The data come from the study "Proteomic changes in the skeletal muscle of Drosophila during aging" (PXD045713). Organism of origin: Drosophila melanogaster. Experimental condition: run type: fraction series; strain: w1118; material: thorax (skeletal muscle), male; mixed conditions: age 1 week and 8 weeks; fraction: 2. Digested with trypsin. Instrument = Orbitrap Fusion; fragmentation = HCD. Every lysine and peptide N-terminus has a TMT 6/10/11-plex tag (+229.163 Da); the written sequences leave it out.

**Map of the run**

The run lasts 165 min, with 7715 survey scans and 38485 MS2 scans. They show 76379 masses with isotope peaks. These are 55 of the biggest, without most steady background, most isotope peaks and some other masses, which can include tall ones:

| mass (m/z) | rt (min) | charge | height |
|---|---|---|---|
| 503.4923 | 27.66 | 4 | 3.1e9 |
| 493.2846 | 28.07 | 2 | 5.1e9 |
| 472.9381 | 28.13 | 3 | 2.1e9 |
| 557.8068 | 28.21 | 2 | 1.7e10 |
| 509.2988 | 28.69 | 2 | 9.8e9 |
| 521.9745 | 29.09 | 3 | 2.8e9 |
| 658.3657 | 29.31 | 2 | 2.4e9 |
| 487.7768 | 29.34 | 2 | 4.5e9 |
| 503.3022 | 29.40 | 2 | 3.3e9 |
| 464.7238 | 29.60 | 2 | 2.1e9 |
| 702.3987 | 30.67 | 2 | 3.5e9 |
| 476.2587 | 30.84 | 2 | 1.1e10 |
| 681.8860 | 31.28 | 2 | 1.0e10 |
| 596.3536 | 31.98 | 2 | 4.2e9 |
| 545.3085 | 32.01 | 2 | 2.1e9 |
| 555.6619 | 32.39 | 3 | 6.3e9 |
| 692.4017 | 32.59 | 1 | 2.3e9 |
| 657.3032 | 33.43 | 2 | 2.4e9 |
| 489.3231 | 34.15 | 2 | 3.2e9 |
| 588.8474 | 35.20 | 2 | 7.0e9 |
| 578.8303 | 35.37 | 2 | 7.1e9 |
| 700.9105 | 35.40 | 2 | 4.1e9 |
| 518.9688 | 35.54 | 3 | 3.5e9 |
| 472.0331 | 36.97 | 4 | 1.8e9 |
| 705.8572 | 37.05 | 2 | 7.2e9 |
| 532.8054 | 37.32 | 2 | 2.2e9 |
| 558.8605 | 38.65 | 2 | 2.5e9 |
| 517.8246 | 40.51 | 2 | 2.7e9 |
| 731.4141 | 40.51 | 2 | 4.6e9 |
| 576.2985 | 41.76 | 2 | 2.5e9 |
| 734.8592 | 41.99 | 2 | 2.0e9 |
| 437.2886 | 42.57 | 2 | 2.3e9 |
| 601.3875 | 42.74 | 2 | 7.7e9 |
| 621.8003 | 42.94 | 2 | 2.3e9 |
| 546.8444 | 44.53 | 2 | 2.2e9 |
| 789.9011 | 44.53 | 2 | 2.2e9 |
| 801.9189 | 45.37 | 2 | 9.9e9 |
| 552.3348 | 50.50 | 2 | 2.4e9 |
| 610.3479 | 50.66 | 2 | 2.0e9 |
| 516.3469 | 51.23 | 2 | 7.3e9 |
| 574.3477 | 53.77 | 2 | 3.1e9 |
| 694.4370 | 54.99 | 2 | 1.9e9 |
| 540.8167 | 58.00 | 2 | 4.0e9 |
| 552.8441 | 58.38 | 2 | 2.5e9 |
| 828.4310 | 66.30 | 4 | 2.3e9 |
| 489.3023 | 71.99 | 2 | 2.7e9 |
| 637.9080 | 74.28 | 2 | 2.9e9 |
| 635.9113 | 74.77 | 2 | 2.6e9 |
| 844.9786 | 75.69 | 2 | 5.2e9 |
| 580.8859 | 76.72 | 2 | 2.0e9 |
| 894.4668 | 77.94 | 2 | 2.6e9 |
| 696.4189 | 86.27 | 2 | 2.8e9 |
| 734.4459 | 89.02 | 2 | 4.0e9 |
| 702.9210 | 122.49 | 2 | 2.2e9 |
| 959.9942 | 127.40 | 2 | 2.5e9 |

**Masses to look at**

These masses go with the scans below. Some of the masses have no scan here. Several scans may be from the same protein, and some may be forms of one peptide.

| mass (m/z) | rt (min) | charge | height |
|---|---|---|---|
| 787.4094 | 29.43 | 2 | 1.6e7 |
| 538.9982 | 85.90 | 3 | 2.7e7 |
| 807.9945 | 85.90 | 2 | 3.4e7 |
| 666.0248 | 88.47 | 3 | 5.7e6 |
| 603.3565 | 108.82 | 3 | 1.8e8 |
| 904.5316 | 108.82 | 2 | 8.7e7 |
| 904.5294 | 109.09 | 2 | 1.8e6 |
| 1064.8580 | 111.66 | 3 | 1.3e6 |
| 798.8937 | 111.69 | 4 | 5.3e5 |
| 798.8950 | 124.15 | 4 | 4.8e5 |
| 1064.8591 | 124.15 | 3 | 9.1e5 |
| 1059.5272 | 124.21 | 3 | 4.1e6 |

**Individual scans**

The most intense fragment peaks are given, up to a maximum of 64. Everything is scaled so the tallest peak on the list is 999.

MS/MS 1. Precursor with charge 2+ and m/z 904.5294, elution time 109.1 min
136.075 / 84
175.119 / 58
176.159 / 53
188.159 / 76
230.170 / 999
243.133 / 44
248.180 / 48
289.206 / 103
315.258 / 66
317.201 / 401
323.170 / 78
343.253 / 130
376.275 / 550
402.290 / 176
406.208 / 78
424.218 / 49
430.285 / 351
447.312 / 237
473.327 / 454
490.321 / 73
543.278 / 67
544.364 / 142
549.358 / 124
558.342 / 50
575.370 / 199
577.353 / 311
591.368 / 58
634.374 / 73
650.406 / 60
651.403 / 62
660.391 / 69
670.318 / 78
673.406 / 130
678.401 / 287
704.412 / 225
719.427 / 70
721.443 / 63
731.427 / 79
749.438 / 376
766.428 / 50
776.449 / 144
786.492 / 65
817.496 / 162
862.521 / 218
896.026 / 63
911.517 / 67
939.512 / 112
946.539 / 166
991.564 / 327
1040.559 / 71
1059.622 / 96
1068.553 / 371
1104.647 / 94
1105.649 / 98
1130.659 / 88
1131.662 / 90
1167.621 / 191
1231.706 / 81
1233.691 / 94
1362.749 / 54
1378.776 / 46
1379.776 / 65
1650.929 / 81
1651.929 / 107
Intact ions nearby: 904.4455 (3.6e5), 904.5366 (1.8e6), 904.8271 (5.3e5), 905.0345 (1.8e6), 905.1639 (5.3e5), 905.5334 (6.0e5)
Call: SLFTAIEIEQAK (prob. 99%)
Peak labels:
136.075 / 84 (unassigned)
175.119 / 58 (unassigned)
176.159 / 53 (unassigned)
188.159 / 76 (unassigned)
230.170 / 999 (whole tag)
243.133 / 44 (internal IE)
248.180 / 48 (unassigned)
289.206 / 103 (a1)
315.258 / 66 (unassigned)
317.201 / 401 (b1)
323.170 / 78 (unassigned)
343.253 / 130 (unassigned)
376.275 / 550 (y1)
402.290 / 176 (a2)
406.208 / 78 (unassigned)
424.218 / 49 (unassigned)
430.285 / 351 (b2)
447.312 / 237 (y2)
473.327 / 454 (unassigned)
490.321 / 73 (unassigned)
543.278 / 67 (unassigned)
544.364 / 142 (unassigned)
549.358 / 124 (a3)
558.342 / 50 (y3-NH3)
575.370 / 199 (y3)
577.353 / 311 (b3)
591.368 / 58 (unassigned)
634.374 / 73 (unassigned)
650.406 / 60 (a4)
651.403 / 62 (unassigned)
660.391 / 69 (b4-H2O)
670.318 / 78 (unassigned)
673.406 / 130 (unassigned)
678.401 / 287 (b4)
704.412 / 225 (y4)
719.427 / 70 (unassigned)
721.443 / 63 (a5)
731.427 / 79 (b5-H2O)
749.438 / 376 (b5)
766.428 / 50 (unassigned)
776.449 / 144 (unassigned)
786.492 / 65 (unassigned)
817.496 / 162 (y5)
862.521 / 218 (b6)
896.026 / 63 (unassigned)
911.517 / 67 (unassigned)
939.512 / 112 (unassigned)
946.539 / 166 (y6)
991.564 / 327 (b7)
1040.559 / 71 (unassigned)
1059.622 / 96 (y7)
1068.553 / 371 (unassigned)
1104.647 / 94 (b8)
1105.649 / 98 (b8 iso1)
1130.659 / 88 (y8)
1131.662 / 90 (y8 iso1)
1167.621 / 191 (unassigned)
1231.706 / 81 (y9)
1233.691 / 94 (b9)
1362.749 / 54 (unassigned)
1378.776 / 46 (y10)
1379.776 / 65 (y10 iso1)
1650.929 / 81 (unassigned)
1651.929 / 107 (unassigned)

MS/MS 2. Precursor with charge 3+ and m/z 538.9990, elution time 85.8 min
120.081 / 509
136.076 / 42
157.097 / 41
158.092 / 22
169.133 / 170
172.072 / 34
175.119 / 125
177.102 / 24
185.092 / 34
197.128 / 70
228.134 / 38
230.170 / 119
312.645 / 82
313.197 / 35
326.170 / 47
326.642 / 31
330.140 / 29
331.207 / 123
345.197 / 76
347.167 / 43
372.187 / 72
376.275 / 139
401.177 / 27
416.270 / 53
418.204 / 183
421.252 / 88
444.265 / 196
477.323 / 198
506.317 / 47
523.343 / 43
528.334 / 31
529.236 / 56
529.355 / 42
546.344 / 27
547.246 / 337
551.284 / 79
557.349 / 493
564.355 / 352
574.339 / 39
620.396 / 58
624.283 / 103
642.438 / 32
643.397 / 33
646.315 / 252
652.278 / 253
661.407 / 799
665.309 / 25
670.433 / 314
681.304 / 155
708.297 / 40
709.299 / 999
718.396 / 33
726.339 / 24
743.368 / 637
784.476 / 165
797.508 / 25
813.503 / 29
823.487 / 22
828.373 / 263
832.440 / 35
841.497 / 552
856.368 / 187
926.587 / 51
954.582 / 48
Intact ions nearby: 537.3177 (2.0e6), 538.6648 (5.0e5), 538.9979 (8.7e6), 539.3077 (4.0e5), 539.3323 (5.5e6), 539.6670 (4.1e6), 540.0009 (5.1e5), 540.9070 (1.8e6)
Call: DVLLNGLPSTK (prob. 99%)
Peak labels:
120.081 / 509 (unassigned)
136.076 / 42 (unassigned)
157.097 / 41 (unassigned)
158.092 / 22 (unassigned)
169.133 / 170 (unassigned)
172.072 / 34 (unassigned)
175.119 / 125 (unassigned)
177.102 / 24 (unassigned)
185.092 / 34 (unassigned)
197.128 / 70 (unassigned)
228.134 / 38 (unassigned)
230.170 / 119 (whole tag)
312.645 / 82 (unassigned)
313.197 / 35 (unassigned)
326.170 / 47 (unassigned)
326.642 / 31 (unassigned)
330.140 / 29 (unassigned)
331.207 / 123 (y4++)
345.197 / 76 (b1)
347.167 / 43 (unassigned)
372.187 / 72 (unassigned)
376.275 / 139 (y1)
401.177 / 27 (unassigned)
416.270 / 53 (a2)
418.204 / 183 (unassigned)
421.252 / 88 (unassigned)
444.265 / 196 (b2)
477.323 / 198 (y2)
506.317 / 47 (unassigned)
523.343 / 43 (unassigned)
528.334 / 31 (unassigned)
529.236 / 56 (unassigned)
529.355 / 42 (a3)
546.344 / 27 (y3-H2O)
547.246 / 337 (unassigned)
551.284 / 79 (unassigned)
557.349 / 493 (b3)
564.355 / 352 (y3)
574.339 / 39 (unassigned)
620.396 / 58 (unassigned)
624.283 / 103 (unassigned)
642.438 / 32 (a4)
643.397 / 33 (y4-H2O)
646.315 / 252 (unassigned)
652.278 / 253 (unassigned)
661.407 / 799 (y4)
665.309 / 25 (unassigned)
670.433 / 314 (b4)
681.304 / 155 (unassigned)
708.297 / 40 (unassigned)
709.299 / 999 (unassigned)
718.396 / 33 (unassigned)
726.339 / 24 (unassigned)
743.368 / 637 (unassigned)
784.476 / 165 (b5)
797.508 / 25 (unassigned)
813.503 / 29 (y6-H2O)
823.487 / 22 (b6-H2O)
828.373 / 263 (unassigned)
832.440 / 35 (unassigned)
841.497 / 552 (b6)
856.368 / 187 (unassigned)
926.587 / 51 (a7)
954.582 / 48 (b7)

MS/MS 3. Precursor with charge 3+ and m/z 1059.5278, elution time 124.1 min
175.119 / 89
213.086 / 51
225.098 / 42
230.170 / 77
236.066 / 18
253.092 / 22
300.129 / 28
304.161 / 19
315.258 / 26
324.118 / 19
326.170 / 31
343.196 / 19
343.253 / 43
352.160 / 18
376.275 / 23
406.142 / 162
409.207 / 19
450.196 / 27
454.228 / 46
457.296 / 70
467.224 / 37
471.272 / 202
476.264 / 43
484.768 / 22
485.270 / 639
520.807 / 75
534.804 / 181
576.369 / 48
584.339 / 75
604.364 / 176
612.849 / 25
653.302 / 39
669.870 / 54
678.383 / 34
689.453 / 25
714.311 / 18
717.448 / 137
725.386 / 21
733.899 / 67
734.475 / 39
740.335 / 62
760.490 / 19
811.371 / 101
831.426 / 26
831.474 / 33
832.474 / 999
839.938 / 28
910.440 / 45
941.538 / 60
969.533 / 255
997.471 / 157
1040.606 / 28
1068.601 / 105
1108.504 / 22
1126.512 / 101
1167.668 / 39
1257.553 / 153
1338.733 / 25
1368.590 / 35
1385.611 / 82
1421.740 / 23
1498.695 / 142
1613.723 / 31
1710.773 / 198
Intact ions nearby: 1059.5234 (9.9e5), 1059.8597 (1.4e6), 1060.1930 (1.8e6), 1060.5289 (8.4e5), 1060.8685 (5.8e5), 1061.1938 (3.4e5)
Call: LNFIDHVVGNQPDLQMESVASWYER (prob. 99%)
Peak labels:
175.119 / 89 (y1)
213.086 / 51 (internal PD)
225.098 / 42 (internal DH-CO)
230.170 / 77 (whole tag)
236.066 / 18 (unassigned)
253.092 / 22 (internal DH)
300.129 / 28 (internal GNQ)
304.161 / 19 (y2)
315.258 / 26 (a1)
324.118 / 19 (unassigned)
326.170 / 31 (internal PDL)
343.196 / 19 (unassigned)
343.253 / 43 (b1)
352.160 / 18 (internal DHV)
376.275 / 23 (unassigned)
406.142 / 162 (unassigned)
409.207 / 19 (unassigned)
450.196 / 27 (y3-NH3)
454.228 / 46 (internal QPDL)
457.296 / 70 (b2)
467.224 / 37 (y3)
471.272 / 202 (unassigned)
476.264 / 43 (b6-H2O++)
484.768 / 22 (unassigned)
485.270 / 639 (b6++)
520.807 / 75 (unassigned)
534.804 / 181 (b7++)
576.369 / 48 (a3)
584.339 / 75 (b8++)
604.364 / 176 (b3)
612.849 / 25 (b9++)
653.302 / 39 (y4)
669.870 / 54 (b10++)
678.383 / 34 (unassigned)
689.453 / 25 (a4)
714.311 / 18 (internal PDLQME)
717.448 / 137 (b4)
725.386 / 21 (b11-NH3++)
733.899 / 67 (b11++)
734.475 / 39 (unassigned)
740.335 / 62 (y5)
760.490 / 19 (unassigned)
811.371 / 101 (y6)
831.426 / 26 (b13-NH3++)
831.474 / 33 (unassigned)
832.474 / 999 (b5)
839.938 / 28 (b13++)
910.440 / 45 (y7)
941.538 / 60 (a6)
969.533 / 255 (b6)
997.471 / 157 (y8)
1040.606 / 28 (a7)
1068.601 / 105 (b7)
1108.504 / 22 (y9-H2O)
1126.512 / 101 (y9)
1167.668 / 39 (b8)
1257.553 / 153 (y10)
1338.733 / 25 (b10)
1368.590 / 35 (y11-NH3)
1385.611 / 82 (y11)
1421.740 / 23 (unassigned)
1498.695 / 142 (y12)
1613.723 / 31 (y13)
1710.773 / 198 (y14)

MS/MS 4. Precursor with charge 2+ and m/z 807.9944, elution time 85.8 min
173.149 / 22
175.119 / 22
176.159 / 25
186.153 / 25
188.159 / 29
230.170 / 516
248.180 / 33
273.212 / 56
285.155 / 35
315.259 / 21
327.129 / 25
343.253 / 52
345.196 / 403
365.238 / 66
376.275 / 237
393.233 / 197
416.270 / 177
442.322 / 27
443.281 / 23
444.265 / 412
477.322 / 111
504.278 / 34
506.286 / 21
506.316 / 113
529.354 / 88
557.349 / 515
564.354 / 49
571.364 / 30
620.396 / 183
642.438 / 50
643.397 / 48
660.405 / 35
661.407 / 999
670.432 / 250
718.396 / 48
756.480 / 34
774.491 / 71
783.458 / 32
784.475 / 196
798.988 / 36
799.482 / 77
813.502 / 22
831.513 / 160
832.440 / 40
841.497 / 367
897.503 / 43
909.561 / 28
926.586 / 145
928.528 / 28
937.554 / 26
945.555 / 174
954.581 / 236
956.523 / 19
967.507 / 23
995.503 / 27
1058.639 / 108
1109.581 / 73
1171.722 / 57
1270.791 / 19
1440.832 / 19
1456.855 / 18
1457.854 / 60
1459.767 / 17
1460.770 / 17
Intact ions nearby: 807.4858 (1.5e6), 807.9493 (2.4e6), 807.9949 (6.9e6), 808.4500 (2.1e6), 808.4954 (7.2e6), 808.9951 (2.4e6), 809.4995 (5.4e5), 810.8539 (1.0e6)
The same neutral mass as scan 2, in a different charge state and at about the same time. Shared peaks include that scan's b4, b5, b6, b7, y1, y2, y3 and y4.
Call: DVLLNGLPSTK (prob. 99%)
Peak labels:
173.149 / 22 (unassigned)
175.119 / 22 (unassigned)
176.159 / 25 (unassigned)
186.153 / 25 (unassigned)
188.159 / 29 (unassigned)
230.170 / 516 (whole tag)
248.180 / 33 (unassigned)
273.212 / 56 (unassigned)
285.155 / 35 (internal LNG)
315.259 / 21 (unassigned)
327.129 / 25 (unassigned)
343.253 / 52 (unassigned)
345.196 / 403 (b1)
365.238 / 66 (unassigned)
376.275 / 237 (y1)
393.233 / 197 (unassigned)
416.270 / 177 (a2)
442.322 / 27 (unassigned)
443.281 / 23 (unassigned)
444.265 / 412 (b2)
477.322 / 111 (y2)
504.278 / 34 (unassigned)
506.286 / 21 (unassigned)
506.316 / 113 (unassigned)
529.354 / 88 (a3)
557.349 / 515 (b3)
564.354 / 49 (y3)
571.364 / 30 (unassigned)
620.396 / 183 (unassigned)
642.438 / 50 (a4)
643.397 / 48 (y4-H2O)
660.405 / 35 (unassigned)
661.407 / 999 (y4)
670.432 / 250 (b4)
718.396 / 48 (unassigned)
756.480 / 34 (y5-H2O)
774.491 / 71 (y5)
783.458 / 32 (unassigned)
784.475 / 196 (b5)
798.988 / 36 (prec-H2O++)
799.482 / 77 (prec-NH3++)
813.502 / 22 (y6-H2O)
831.513 / 160 (y6)
832.440 / 40 (unassigned)
841.497 / 367 (b6)
897.503 / 43 (unassigned)
909.561 / 28 (unassigned)
926.586 / 145 (a7)
928.528 / 28 (y7-NH3)
937.554 / 26 (b7-NH3)
945.555 / 174 (y7)
954.581 / 236 (b7)
956.523 / 19 (unassigned)
967.507 / 23 (unassigned)
995.503 / 27 (unassigned)
1058.639 / 108 (y8)
1109.581 / 73 (unassigned)
1171.722 / 57 (y9)
1270.791 / 19 (y10)
1440.832 / 19 (unassigned)
1456.855 / 18 (unassigned)
1457.854 / 60 (unassigned)
1459.767 / 17 (unassigned)
1460.770 / 17 (unassigned)

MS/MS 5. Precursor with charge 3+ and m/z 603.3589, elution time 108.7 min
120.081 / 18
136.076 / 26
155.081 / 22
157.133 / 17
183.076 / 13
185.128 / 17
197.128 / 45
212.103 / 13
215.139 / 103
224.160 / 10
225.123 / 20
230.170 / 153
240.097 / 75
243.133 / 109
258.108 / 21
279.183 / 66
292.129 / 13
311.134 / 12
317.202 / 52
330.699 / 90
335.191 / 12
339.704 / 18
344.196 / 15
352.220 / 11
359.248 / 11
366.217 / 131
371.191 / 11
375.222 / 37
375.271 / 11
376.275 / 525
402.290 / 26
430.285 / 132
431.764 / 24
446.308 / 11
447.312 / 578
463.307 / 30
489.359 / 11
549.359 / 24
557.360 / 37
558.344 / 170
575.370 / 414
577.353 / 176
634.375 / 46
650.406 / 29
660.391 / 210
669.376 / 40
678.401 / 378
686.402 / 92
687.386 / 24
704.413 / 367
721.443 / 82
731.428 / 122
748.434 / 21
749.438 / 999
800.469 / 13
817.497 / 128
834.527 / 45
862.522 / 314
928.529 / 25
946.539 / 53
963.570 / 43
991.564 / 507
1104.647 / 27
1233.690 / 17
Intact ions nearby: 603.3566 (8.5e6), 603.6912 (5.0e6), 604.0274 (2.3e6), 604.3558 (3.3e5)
The same neutral mass as scan 1, in a different charge state and at about the same time. Recurring here: scan 1's b8, b9, y1, y2, y3, y4, y5 and y6.
Call: SLFTAIEIEQAK (prob. 99%)
Peak labels:
120.081 / 18 (F immonium)
136.076 / 26 (unassigned)
155.081 / 22 (unassigned)
157.133 / 17 (internal AI-CO)
183.076 / 13 (unassigned)
185.128 / 17 (internal AI)
197.128 / 45 (unassigned)
212.103 / 13 (unassigned)
215.139 / 103 (internal IE-CO)
224.160 / 10 (y2++)
225.123 / 20 (internal IE-H2O)
230.170 / 153 (whole tag)
240.097 / 75 (internal EQ-H2O)
243.133 / 109 (internal IE)
258.108 / 21 (internal EQ)
279.183 / 66 (unassigned)
292.129 / 13 (unassigned)
311.134 / 12 (unassigned)
317.202 / 52 (b1)
330.699 / 90 (unassigned)
335.191 / 12 (unassigned)
339.704 / 18 (unassigned)
344.196 / 15 (y4-NH3++)
352.220 / 11 (unassigned)
359.248 / 11 (y1-NH3)
366.217 / 131 (unassigned)
371.191 / 11 (internal IEQ)
375.222 / 37 (unassigned)
375.271 / 11 (unassigned)
376.275 / 525 (y1)
402.290 / 26 (a2)
430.285 / 132 (b2)
431.764 / 24 (unassigned)
446.308 / 11 (unassigned)
447.312 / 578 (y2)
463.307 / 30 (unassigned)
489.359 / 11 (unassigned)
549.359 / 24 (a3)
557.360 / 37 (y3-H2O)
558.344 / 170 (y3-NH3)
575.370 / 414 (y3)
577.353 / 176 (b3)
634.375 / 46 (unassigned)
650.406 / 29 (a4)
660.391 / 210 (b4-H2O)
669.376 / 40 (unassigned)
678.401 / 378 (b4)
686.402 / 92 (y4-H2O)
687.386 / 24 (y4-NH3)
704.413 / 367 (y4)
721.443 / 82 (a5)
731.428 / 122 (b5-H2O)
748.434 / 21 (unassigned)
749.438 / 999 (b5)
800.469 / 13 (y5-NH3)
817.497 / 128 (y5)
834.527 / 45 (a6)
862.522 / 314 (b6)
928.529 / 25 (y6-H2O)
946.539 / 53 (y6)
963.570 / 43 (a7)
991.564 / 507 (b7)
1104.647 / 27 (b8)
1233.690 / 17 (b9)

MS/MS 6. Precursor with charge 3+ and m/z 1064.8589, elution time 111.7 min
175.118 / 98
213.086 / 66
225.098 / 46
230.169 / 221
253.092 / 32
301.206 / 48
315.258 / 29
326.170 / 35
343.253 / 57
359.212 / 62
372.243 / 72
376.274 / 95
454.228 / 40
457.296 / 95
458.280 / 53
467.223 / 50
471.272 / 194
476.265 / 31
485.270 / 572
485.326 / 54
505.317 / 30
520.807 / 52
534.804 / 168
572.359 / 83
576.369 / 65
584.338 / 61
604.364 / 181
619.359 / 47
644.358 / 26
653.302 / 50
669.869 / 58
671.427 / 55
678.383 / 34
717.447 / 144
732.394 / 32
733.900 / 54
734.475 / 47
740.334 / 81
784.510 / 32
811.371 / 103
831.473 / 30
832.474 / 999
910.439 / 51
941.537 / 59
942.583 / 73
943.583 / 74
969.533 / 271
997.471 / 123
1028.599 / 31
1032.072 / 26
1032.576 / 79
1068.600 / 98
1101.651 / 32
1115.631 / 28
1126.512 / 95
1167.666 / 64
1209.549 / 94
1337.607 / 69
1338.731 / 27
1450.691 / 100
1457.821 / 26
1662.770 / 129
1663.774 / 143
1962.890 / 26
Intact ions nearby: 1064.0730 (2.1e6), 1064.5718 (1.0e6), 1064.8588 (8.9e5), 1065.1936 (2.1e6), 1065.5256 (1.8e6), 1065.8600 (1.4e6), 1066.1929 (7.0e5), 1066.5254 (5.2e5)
Compared with scan 3, this peptide measures about 15.99 Da heavier. The peaks in common include scan 3's y1, y3, y4, y5, y6, y7, y8 and y9.
Call: LNFIDHVVGNQPDLQM(ox)ESVASWYER (prob. 99%)
Peak labels:
175.118 / 98 (y1)
213.086 / 66 (internal PD)
225.098 / 46 (internal DH-CO)
230.169 / 221 (whole tag)
253.092 / 32 (internal DH)
301.206 / 48 (unassigned)
315.258 / 29 (a1)
326.170 / 35 (internal PDL)
343.253 / 57 (b1)
359.212 / 62 (unassigned)
372.243 / 72 (unassigned)
376.274 / 95 (unassigned)
454.228 / 40 (internal QPDL)
457.296 / 95 (b2)
458.280 / 53 (unassigned)
467.223 / 50 (y3)
471.272 / 194 (unassigned)
476.265 / 31 (b6-H2O++)
485.270 / 572 (b6++)
485.326 / 54 (unassigned)
505.317 / 30 (unassigned)
520.807 / 52 (unassigned)
534.804 / 168 (b7++)
572.359 / 83 (unassigned)
576.369 / 65 (a3)
584.338 / 61 (b8++)
604.364 / 181 (b3)
619.359 / 47 (unassigned)
644.358 / 26 (unassigned)
653.302 / 50 (y4)
669.869 / 58 (b10++)
671.427 / 55 (unassigned)
678.383 / 34 (unassigned)
717.447 / 144 (b4)
732.394 / 32 (unassigned)
733.900 / 54 (b11++)
734.475 / 47 (unassigned)
740.334 / 81 (y5)
784.510 / 32 (unassigned)
811.371 / 103 (y6)
831.473 / 30 (unassigned)
832.474 / 999 (b5)
910.439 / 51 (y7)
941.537 / 59 (a6)
942.583 / 73 (unassigned)
943.583 / 74 (unassigned)
969.533 / 271 (b6)
997.471 / 123 (y8)
1028.599 / 31 (unassigned)
1032.072 / 26 (unassigned)
1032.576 / 79 (unassigned)
1068.600 / 98 (b7)
1101.651 / 32 (unassigned)
1115.631 / 28 (unassigned)
1126.512 / 95 (y9)
1167.666 / 64 (b8)
1209.549 / 94 (y10-CH4SO)
1337.607 / 69 (y11-CH4SO)
1338.731 / 27 (b10)
1450.691 / 100 (y12-CH4SO)
1457.821 / 26 (unassigned)
1662.770 / 129 (y14-CH4SO)
1663.774 / 143 (y14-CH4SO iso1)
1962.890 / 26 (unassigned)
Apparently also in the isolation window: AALSVLNESAPLLNEK [z=2] - b2 372.243, y1 376.274, b3 485.326, y2 505.317, b4 572.359, y3 619.359, b5 671.427, b6 784.510, y6 942.583

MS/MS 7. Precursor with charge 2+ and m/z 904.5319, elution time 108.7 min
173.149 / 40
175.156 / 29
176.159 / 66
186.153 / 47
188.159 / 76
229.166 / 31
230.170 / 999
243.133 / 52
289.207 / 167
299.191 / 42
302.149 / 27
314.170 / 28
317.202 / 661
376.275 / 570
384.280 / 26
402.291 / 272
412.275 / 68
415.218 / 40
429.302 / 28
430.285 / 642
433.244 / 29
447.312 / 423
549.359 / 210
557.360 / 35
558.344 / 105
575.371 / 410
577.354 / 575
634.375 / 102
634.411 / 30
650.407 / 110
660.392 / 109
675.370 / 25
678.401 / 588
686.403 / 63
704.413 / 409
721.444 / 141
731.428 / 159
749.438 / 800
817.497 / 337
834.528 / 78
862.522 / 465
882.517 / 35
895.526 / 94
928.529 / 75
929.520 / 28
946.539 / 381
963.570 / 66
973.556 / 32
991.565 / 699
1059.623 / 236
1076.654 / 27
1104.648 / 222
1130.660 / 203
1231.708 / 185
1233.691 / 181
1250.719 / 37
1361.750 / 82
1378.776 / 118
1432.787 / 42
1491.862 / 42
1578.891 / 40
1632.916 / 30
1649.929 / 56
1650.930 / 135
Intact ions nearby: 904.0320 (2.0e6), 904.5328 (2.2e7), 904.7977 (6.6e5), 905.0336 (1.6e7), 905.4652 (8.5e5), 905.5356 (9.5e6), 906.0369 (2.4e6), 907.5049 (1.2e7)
The same precursor as scan 1 and at about the same time. Recurring here: scan 1's y3, y4, y5, y6, y7, y8, y9 and y10.
Call: SLFTAIEIEQAK (prob. 99%)
Peak labels:
173.149 / 40 (unassigned)
175.156 / 29 (unassigned)
176.159 / 66 (unassigned)
186.153 / 47 (unassigned)
188.159 / 76 (unassigned)
229.166 / 31 (unassigned)
230.170 / 999 (whole tag)
243.133 / 52 (internal IE)
289.207 / 167 (a1)
299.191 / 42 (unassigned)
302.149 / 27 (unassigned)
314.170 / 28 (internal AIE)
317.202 / 661 (b1)
376.275 / 570 (y1)
384.280 / 26 (unassigned)
402.291 / 272 (a2)
412.275 / 68 (b2-H2O)
415.218 / 40 (internal TAIE)
429.302 / 28 (y2-H2O)
430.285 / 642 (b2)
433.244 / 29 (internal LFTA)
447.312 / 423 (y2)
549.359 / 210 (a3)
557.360 / 35 (y3-H2O)
558.344 / 105 (y3-NH3)
575.371 / 410 (y3)
577.354 / 575 (b3)
634.375 / 102 (unassigned)
634.411 / 30 (unassigned)
650.407 / 110 (a4)
660.392 / 109 (b4-H2O)
675.370 / 25 (unassigned)
678.401 / 588 (b4)
686.403 / 63 (y4-H2O)
704.413 / 409 (y4)
721.444 / 141 (a5)
731.428 / 159 (b5-H2O)
749.438 / 800 (b5)
817.497 / 337 (y5)
834.528 / 78 (a6)
862.522 / 465 (b6)
882.517 / 35 (unassigned)
895.526 / 94 (prec-H2O++)
928.529 / 75 (y6-H2O)
929.520 / 28 (y6-NH3)
946.539 / 381 (y6)
963.570 / 66 (a7)
973.556 / 32 (b7-H2O)
991.565 / 699 (b7)
1059.623 / 236 (y7)
1076.654 / 27 (a8)
1104.648 / 222 (b8)
1130.660 / 203 (y8)
1231.708 / 185 (y9)
1233.691 / 181 (b9)
1250.719 / 37 (unassigned)
1361.750 / 82 (b10)
1378.776 / 118 (y10)
1432.787 / 42 (b11)
1491.862 / 42 (y11)
1578.891 / 40 (unassigned)
1632.916 / 30 (unassigned)
1649.929 / 56 (unassigned)
1650.930 / 135 (unassigned)

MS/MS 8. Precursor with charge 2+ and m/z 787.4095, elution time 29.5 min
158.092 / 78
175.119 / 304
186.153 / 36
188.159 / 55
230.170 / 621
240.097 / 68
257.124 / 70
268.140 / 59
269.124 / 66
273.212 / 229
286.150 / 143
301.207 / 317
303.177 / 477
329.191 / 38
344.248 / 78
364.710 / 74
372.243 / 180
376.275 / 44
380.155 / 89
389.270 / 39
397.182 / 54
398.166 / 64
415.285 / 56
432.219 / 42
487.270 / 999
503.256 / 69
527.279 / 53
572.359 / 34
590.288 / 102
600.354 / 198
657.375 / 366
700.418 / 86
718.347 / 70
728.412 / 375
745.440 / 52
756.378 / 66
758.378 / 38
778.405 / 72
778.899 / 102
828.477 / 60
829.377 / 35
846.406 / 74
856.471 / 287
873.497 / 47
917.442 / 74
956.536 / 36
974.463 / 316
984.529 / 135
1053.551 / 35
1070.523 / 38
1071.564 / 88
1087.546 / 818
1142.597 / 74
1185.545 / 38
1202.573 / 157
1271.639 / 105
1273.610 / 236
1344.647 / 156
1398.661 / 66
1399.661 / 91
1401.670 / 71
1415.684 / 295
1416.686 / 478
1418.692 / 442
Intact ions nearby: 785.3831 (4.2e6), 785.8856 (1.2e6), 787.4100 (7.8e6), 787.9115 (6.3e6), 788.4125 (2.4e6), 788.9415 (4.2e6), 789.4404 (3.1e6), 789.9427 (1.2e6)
Call: AADLGAQQSAEQR (prob. 99%)
Peak labels:
158.092 / 78 (y1-NH3)
175.119 / 304 (y1)
186.153 / 36 (unassigned)
188.159 / 55 (unassigned)
230.170 / 621 (whole tag)
240.097 / 68 (unassigned)
257.124 / 70 (internal QQ)
268.140 / 59 (unassigned)
269.124 / 66 (unassigned)
273.212 / 229 (a1)
286.150 / 143 (y2-NH3)
301.207 / 317 (b1)
303.177 / 477 (y2)
329.191 / 38 (unassigned)
344.248 / 78 (a2)
364.710 / 74 (unassigned)
372.243 / 180 (b2)
376.275 / 44 (unassigned)
380.155 / 89 (unassigned)
389.270 / 39 (unassigned)
397.182 / 54 (unassigned)
398.166 / 64 (unassigned)
415.285 / 56 (unassigned)
432.219 / 42 (y3)
487.270 / 999 (b3)
503.256 / 69 (y4)
527.279 / 53 (unassigned)
572.359 / 34 (a4)
590.288 / 102 (y5)
600.354 / 198 (b4)
657.375 / 366 (b5)
700.418 / 86 (a6)
718.347 / 70 (y6)
728.412 / 375 (b6)
745.440 / 52 (unassigned)
756.378 / 66 (unassigned)
758.378 / 38 (unassigned)
778.405 / 72 (prec-H2O++)
778.899 / 102 (prec-NH3++)
828.477 / 60 (a7)
829.377 / 35 (y7-NH3)
846.406 / 74 (y7)
856.471 / 287 (b7)
873.497 / 47 (unassigned)
917.442 / 74 (y8)
956.536 / 36 (a8)
974.463 / 316 (y9)
984.529 / 135 (b8)
1053.551 / 35 (b9-H2O)
1070.523 / 38 (y10-NH3)
1071.564 / 88 (b9)
1087.546 / 818 (y10)
1142.597 / 74 (b10)
1185.545 / 38 (y11-NH3)
1202.573 / 157 (y11)
1271.639 / 105 (b11)
1273.610 / 236 (y12)
1344.647 / 156 (unassigned)
1398.661 / 66 (unassigned)
1399.661 / 91 (unassigned)
1401.670 / 71 (unassigned)
1415.684 / 295 (unassigned)
1416.686 / 478 (unassigned)
1418.692 / 442 (unassigned)

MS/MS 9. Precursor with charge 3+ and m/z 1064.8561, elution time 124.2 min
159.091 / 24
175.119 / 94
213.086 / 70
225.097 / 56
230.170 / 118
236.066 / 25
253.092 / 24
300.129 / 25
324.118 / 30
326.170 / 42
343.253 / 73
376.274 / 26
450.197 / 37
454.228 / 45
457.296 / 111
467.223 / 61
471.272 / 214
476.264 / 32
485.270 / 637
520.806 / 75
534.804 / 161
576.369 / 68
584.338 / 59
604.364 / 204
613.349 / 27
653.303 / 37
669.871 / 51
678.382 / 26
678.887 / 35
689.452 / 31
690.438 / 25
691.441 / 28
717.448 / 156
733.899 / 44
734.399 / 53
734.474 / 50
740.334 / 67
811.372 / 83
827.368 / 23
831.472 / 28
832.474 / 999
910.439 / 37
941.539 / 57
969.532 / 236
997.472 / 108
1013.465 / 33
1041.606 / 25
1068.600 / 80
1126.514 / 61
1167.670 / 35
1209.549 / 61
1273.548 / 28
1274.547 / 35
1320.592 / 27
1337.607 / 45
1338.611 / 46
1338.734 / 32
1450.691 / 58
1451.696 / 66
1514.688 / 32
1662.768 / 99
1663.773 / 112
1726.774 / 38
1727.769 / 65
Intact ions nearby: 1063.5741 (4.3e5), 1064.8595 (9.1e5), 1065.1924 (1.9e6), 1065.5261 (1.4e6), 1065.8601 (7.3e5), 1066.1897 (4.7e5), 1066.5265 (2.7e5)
Same precursor as scan 6, but 12 min later. Shared peaks include scan 6's y1, y3, y4, y5, y6, y7, y8 and y9.
Call: LNFIDHVVGNQPDLQM(ox)ESVASWYER (prob. 99%)
Peak labels:
159.091 / 24 (W immonium)
175.119 / 94 (y1)
213.086 / 70 (internal PD)
225.097 / 56 (internal DH-CO)
230.170 / 118 (whole tag)
236.066 / 25 (unassigned)
253.092 / 24 (internal DH)
300.129 / 25 (internal GNQ)
324.118 / 30 (unassigned)
326.170 / 42 (internal PDL)
343.253 / 73 (b1)
376.274 / 26 (unassigned)
450.197 / 37 (y3-NH3)
454.228 / 45 (internal QPDL)
457.296 / 111 (b2)
467.223 / 61 (y3)
471.272 / 214 (unassigned)
476.264 / 32 (b6-H2O++)
485.270 / 637 (b6++)
520.806 / 75 (unassigned)
534.804 / 161 (b7++)
576.369 / 68 (a3)
584.338 / 59 (b8++)
604.364 / 204 (b3)
613.349 / 27 (unassigned)
653.303 / 37 (y4)
669.871 / 51 (b10++)
678.382 / 26 (unassigned)
678.887 / 35 (unassigned)
689.452 / 31 (a4)
690.438 / 25 (unassigned)
691.441 / 28 (unassigned)
717.448 / 156 (b4)
733.899 / 44 (b11++)
734.399 / 53 (b11++ iso1)
734.474 / 50 (unassigned)
740.334 / 67 (y5)
811.372 / 83 (y6)
827.368 / 23 (unassigned)
831.472 / 28 (unassigned)
832.474 / 999 (b5)
910.439 / 37 (y7)
941.539 / 57 (a6)
969.532 / 236 (b6)
997.472 / 108 (y8)
1013.465 / 33 (unassigned)
1041.606 / 25 (unassigned)
1068.600 / 80 (b7)
1126.514 / 61 (y9)
1167.670 / 35 (b8)
1209.549 / 61 (y10-CH4SO)
1273.548 / 28 (y10)
1274.547 / 35 (y10 iso1)
1320.592 / 27 (unassigned)
1337.607 / 45 (y11-CH4SO)
1338.611 / 46 (y11-CH4SO iso1)
1338.734 / 32 (b10)
1450.691 / 58 (y12-CH4SO)
1451.696 / 66 (y12-CH4SO iso1)
1514.688 / 32 (y12)
1662.768 / 99 (y14-CH4SO)
1663.773 / 112 (y14-CH4SO iso1)
1726.774 / 38 (y14)
1727.769 / 65 (y14 iso1)

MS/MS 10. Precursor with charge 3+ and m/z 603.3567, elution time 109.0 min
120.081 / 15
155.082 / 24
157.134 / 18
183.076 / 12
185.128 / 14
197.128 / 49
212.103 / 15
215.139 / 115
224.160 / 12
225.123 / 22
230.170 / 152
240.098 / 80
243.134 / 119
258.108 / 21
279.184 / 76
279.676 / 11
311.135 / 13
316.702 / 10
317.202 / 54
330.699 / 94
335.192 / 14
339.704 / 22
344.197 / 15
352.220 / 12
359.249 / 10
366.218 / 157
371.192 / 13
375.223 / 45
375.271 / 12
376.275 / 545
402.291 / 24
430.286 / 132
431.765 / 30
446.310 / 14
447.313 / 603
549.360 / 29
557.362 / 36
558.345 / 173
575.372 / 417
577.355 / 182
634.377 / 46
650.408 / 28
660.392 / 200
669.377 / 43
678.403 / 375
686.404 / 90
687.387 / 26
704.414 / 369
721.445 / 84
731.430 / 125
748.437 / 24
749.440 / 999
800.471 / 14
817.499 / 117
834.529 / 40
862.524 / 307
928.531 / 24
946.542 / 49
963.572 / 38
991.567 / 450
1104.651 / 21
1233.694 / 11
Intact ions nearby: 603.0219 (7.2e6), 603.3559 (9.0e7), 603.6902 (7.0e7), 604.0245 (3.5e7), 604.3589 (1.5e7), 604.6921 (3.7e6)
Same neutral mass as scan 7, at another charge and at about the same time. Shared peaks include that scan's b8, b9, y1, y2, y3, y4, y5 and y6.
Call: SLFTAIEIEQAK (prob. 99%)
Peak labels:
120.081 / 15 (F immonium)
155.082 / 24 (unassigned)
157.134 / 18 (internal AI-CO)
183.076 / 12 (unassigned)
185.128 / 14 (internal AI)
197.128 / 49 (unassigned)
212.103 / 15 (unassigned)
215.139 / 115 (internal IE-CO)
224.160 / 12 (y2++)
225.123 / 22 (internal IE-H2O)
230.170 / 152 (whole tag)
240.098 / 80 (internal EQ-H2O)
243.134 / 119 (internal IE)
258.108 / 21 (internal EQ)
279.184 / 76 (unassigned)
279.676 / 11 (y3-NH3++)
311.135 / 13 (unassigned)
316.702 / 10 (unassigned)
317.202 / 54 (b1)
330.699 / 94 (unassigned)
335.192 / 14 (unassigned)
339.704 / 22 (unassigned)
344.197 / 15 (y4-NH3++)
352.220 / 12 (unassigned)
359.249 / 10 (y1-NH3)
366.218 / 157 (unassigned)
371.192 / 13 (internal IEQ)
375.223 / 45 (unassigned)
375.271 / 12 (unassigned)
376.275 / 545 (y1)
402.291 / 24 (a2)
430.286 / 132 (b2)
431.765 / 30 (unassigned)
446.310 / 14 (unassigned)
447.313 / 603 (y2)
549.360 / 29 (a3)
557.362 / 36 (y3-H2O)
558.345 / 173 (y3-NH3)
575.372 / 417 (y3)
577.355 / 182 (b3)
634.377 / 46 (unassigned)
650.408 / 28 (a4)
660.392 / 200 (b4-H2O)
669.377 / 43 (unassigned)
678.403 / 375 (b4)
686.404 / 90 (y4-H2O)
687.387 / 26 (y4-NH3)
704.414 / 369 (y4)
721.445 / 84 (a5)
731.430 / 125 (b5-H2O)
748.437 / 24 (unassigned)
749.440 / 999 (b5)
800.471 / 14 (y5-NH3)
817.499 / 117 (y5)
834.529 / 40 (a6)
862.524 / 307 (b6)
928.531 / 24 (y6-H2O)
946.542 / 49 (y6)
963.572 / 38 (a7)
991.567 / 450 (b7)
1104.651 / 21 (b8)
1233.694 / 11 (b9)

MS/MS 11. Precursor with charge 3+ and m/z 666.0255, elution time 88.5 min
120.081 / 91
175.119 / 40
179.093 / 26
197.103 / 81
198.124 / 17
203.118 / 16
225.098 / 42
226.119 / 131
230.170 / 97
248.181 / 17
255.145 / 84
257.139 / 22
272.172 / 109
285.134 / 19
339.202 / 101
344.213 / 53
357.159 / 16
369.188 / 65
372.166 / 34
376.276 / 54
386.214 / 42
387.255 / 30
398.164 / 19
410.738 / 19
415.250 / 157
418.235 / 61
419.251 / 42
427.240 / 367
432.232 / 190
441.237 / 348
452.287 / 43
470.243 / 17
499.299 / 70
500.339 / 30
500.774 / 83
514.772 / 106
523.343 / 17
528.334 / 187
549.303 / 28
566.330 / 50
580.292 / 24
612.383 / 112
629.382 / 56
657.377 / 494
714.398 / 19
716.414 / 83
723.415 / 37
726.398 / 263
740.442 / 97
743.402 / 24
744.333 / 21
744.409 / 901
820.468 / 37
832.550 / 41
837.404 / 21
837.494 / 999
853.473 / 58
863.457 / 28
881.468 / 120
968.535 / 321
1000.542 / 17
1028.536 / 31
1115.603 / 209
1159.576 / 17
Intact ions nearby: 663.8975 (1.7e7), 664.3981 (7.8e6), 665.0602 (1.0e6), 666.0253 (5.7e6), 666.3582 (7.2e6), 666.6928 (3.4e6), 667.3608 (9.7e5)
Call: NALESHFMPQLLNPR (prob. 99%)
Peak labels:
120.081 / 91 (F immonium)
175.119 / 40 (y1)
179.093 / 26 (unassigned)
197.103 / 81 (internal SH-CO)
198.124 / 17 (internal PQ-CO)
203.118 / 16 (unassigned)
225.098 / 42 (internal SH)
226.119 / 131 (internal PQ)
230.170 / 97 (whole tag)
248.181 / 17 (unassigned)
255.145 / 84 (y2-NH3)
257.139 / 22 (internal HF-CO)
272.172 / 109 (y2)
285.134 / 19 (internal HF)
339.202 / 101 (internal PQL)
344.213 / 53 (b1)
357.159 / 16 (internal MPQ)
369.188 / 65 (y3-NH3)
372.166 / 34 (internal SHF)
376.276 / 54 (unassigned)
386.214 / 42 (y3)
387.255 / 30 (a2)
398.164 / 19 (unassigned)
410.738 / 19 (y7-NH3++)
415.250 / 157 (b2)
418.235 / 61 (unassigned)
419.251 / 42 (y7++)
427.240 / 367 (unassigned)
432.232 / 190 (b6-H2O++)
441.237 / 348 (b6++)
452.287 / 43 (internal PQLL)
470.243 / 17 (internal MPQL)
499.299 / 70 (y4)
500.339 / 30 (a3)
500.774 / 83 (unassigned)
514.772 / 106 (b7++)
523.343 / 17 (unassigned)
528.334 / 187 (b3)
549.303 / 28 (unassigned)
566.330 / 50 (internal PQLLN)
580.292 / 24 (b8++)
612.383 / 112 (y5)
629.382 / 56 (a4)
657.377 / 494 (b4)
714.398 / 19 (unassigned)
716.414 / 83 (a5)
723.415 / 37 (y6-NH3)
726.398 / 263 (b5-H2O)
740.442 / 97 (y6)
743.402 / 24 (unassigned)
744.333 / 21 (unassigned)
744.409 / 901 (b5)
820.468 / 37 (y7-NH3)
832.550 / 41 (unassigned)
837.404 / 21 (unassigned)
837.494 / 999 (y7)
853.473 / 58 (a6)
863.457 / 28 (b6-H2O)
881.468 / 120 (b6)
968.535 / 321 (y8)
1000.542 / 17 (a7)
1028.536 / 31 (b7)
1115.603 / 209 (y9)
1159.576 / 17 (b8)

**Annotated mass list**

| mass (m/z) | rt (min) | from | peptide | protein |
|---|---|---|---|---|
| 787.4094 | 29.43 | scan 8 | AADLGAQQSAEQR | CAP |
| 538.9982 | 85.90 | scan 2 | DVLLNGLPSTK | Hpd |
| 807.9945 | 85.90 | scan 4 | DVLLNGLPSTK | Hpd |
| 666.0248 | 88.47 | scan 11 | NALESHFMPQLLNPR | CAP |
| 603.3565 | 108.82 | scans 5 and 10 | SLFTAIEIEQAK | Hpd |
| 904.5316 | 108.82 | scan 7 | SLFTAIEIEQAK | Hpd |
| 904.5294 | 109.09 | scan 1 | SLFTAIEIEQAK | Hpd |
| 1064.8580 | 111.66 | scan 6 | LNFIDHVVGNQPDLQM(ox)ESVASWYER | Hpd |
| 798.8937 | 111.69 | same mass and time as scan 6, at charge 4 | LNFIDHVVGNQPDLQM(ox)ESVASWYER | Hpd |
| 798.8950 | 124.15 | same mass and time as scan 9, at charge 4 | LNFIDHVVGNQPDLQM(ox)ESVASWYER | Hpd |
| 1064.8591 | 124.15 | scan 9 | LNFIDHVVGNQPDLQM(ox)ESVASWYER | Hpd |
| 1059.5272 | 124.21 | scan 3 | LNFIDHVVGNQPDLQMESVASWYER | Hpd |

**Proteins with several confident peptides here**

- Scans 1, 2, 3, 4, 5, 6, 7, 9 and 10: 3 peptides of 4-hydroxyphenylpyruvate dioxygenase (Hpd, Q9VPF3). These scans cover residues 166-201 and 365-376 of its 380 residues.
- Scans 8 and 11: 2 peptides of CAP, isoform X (CAP, A0A0B4K7L3). These scans cover residues 532-546 and 1123-1135 of its 2505 residues.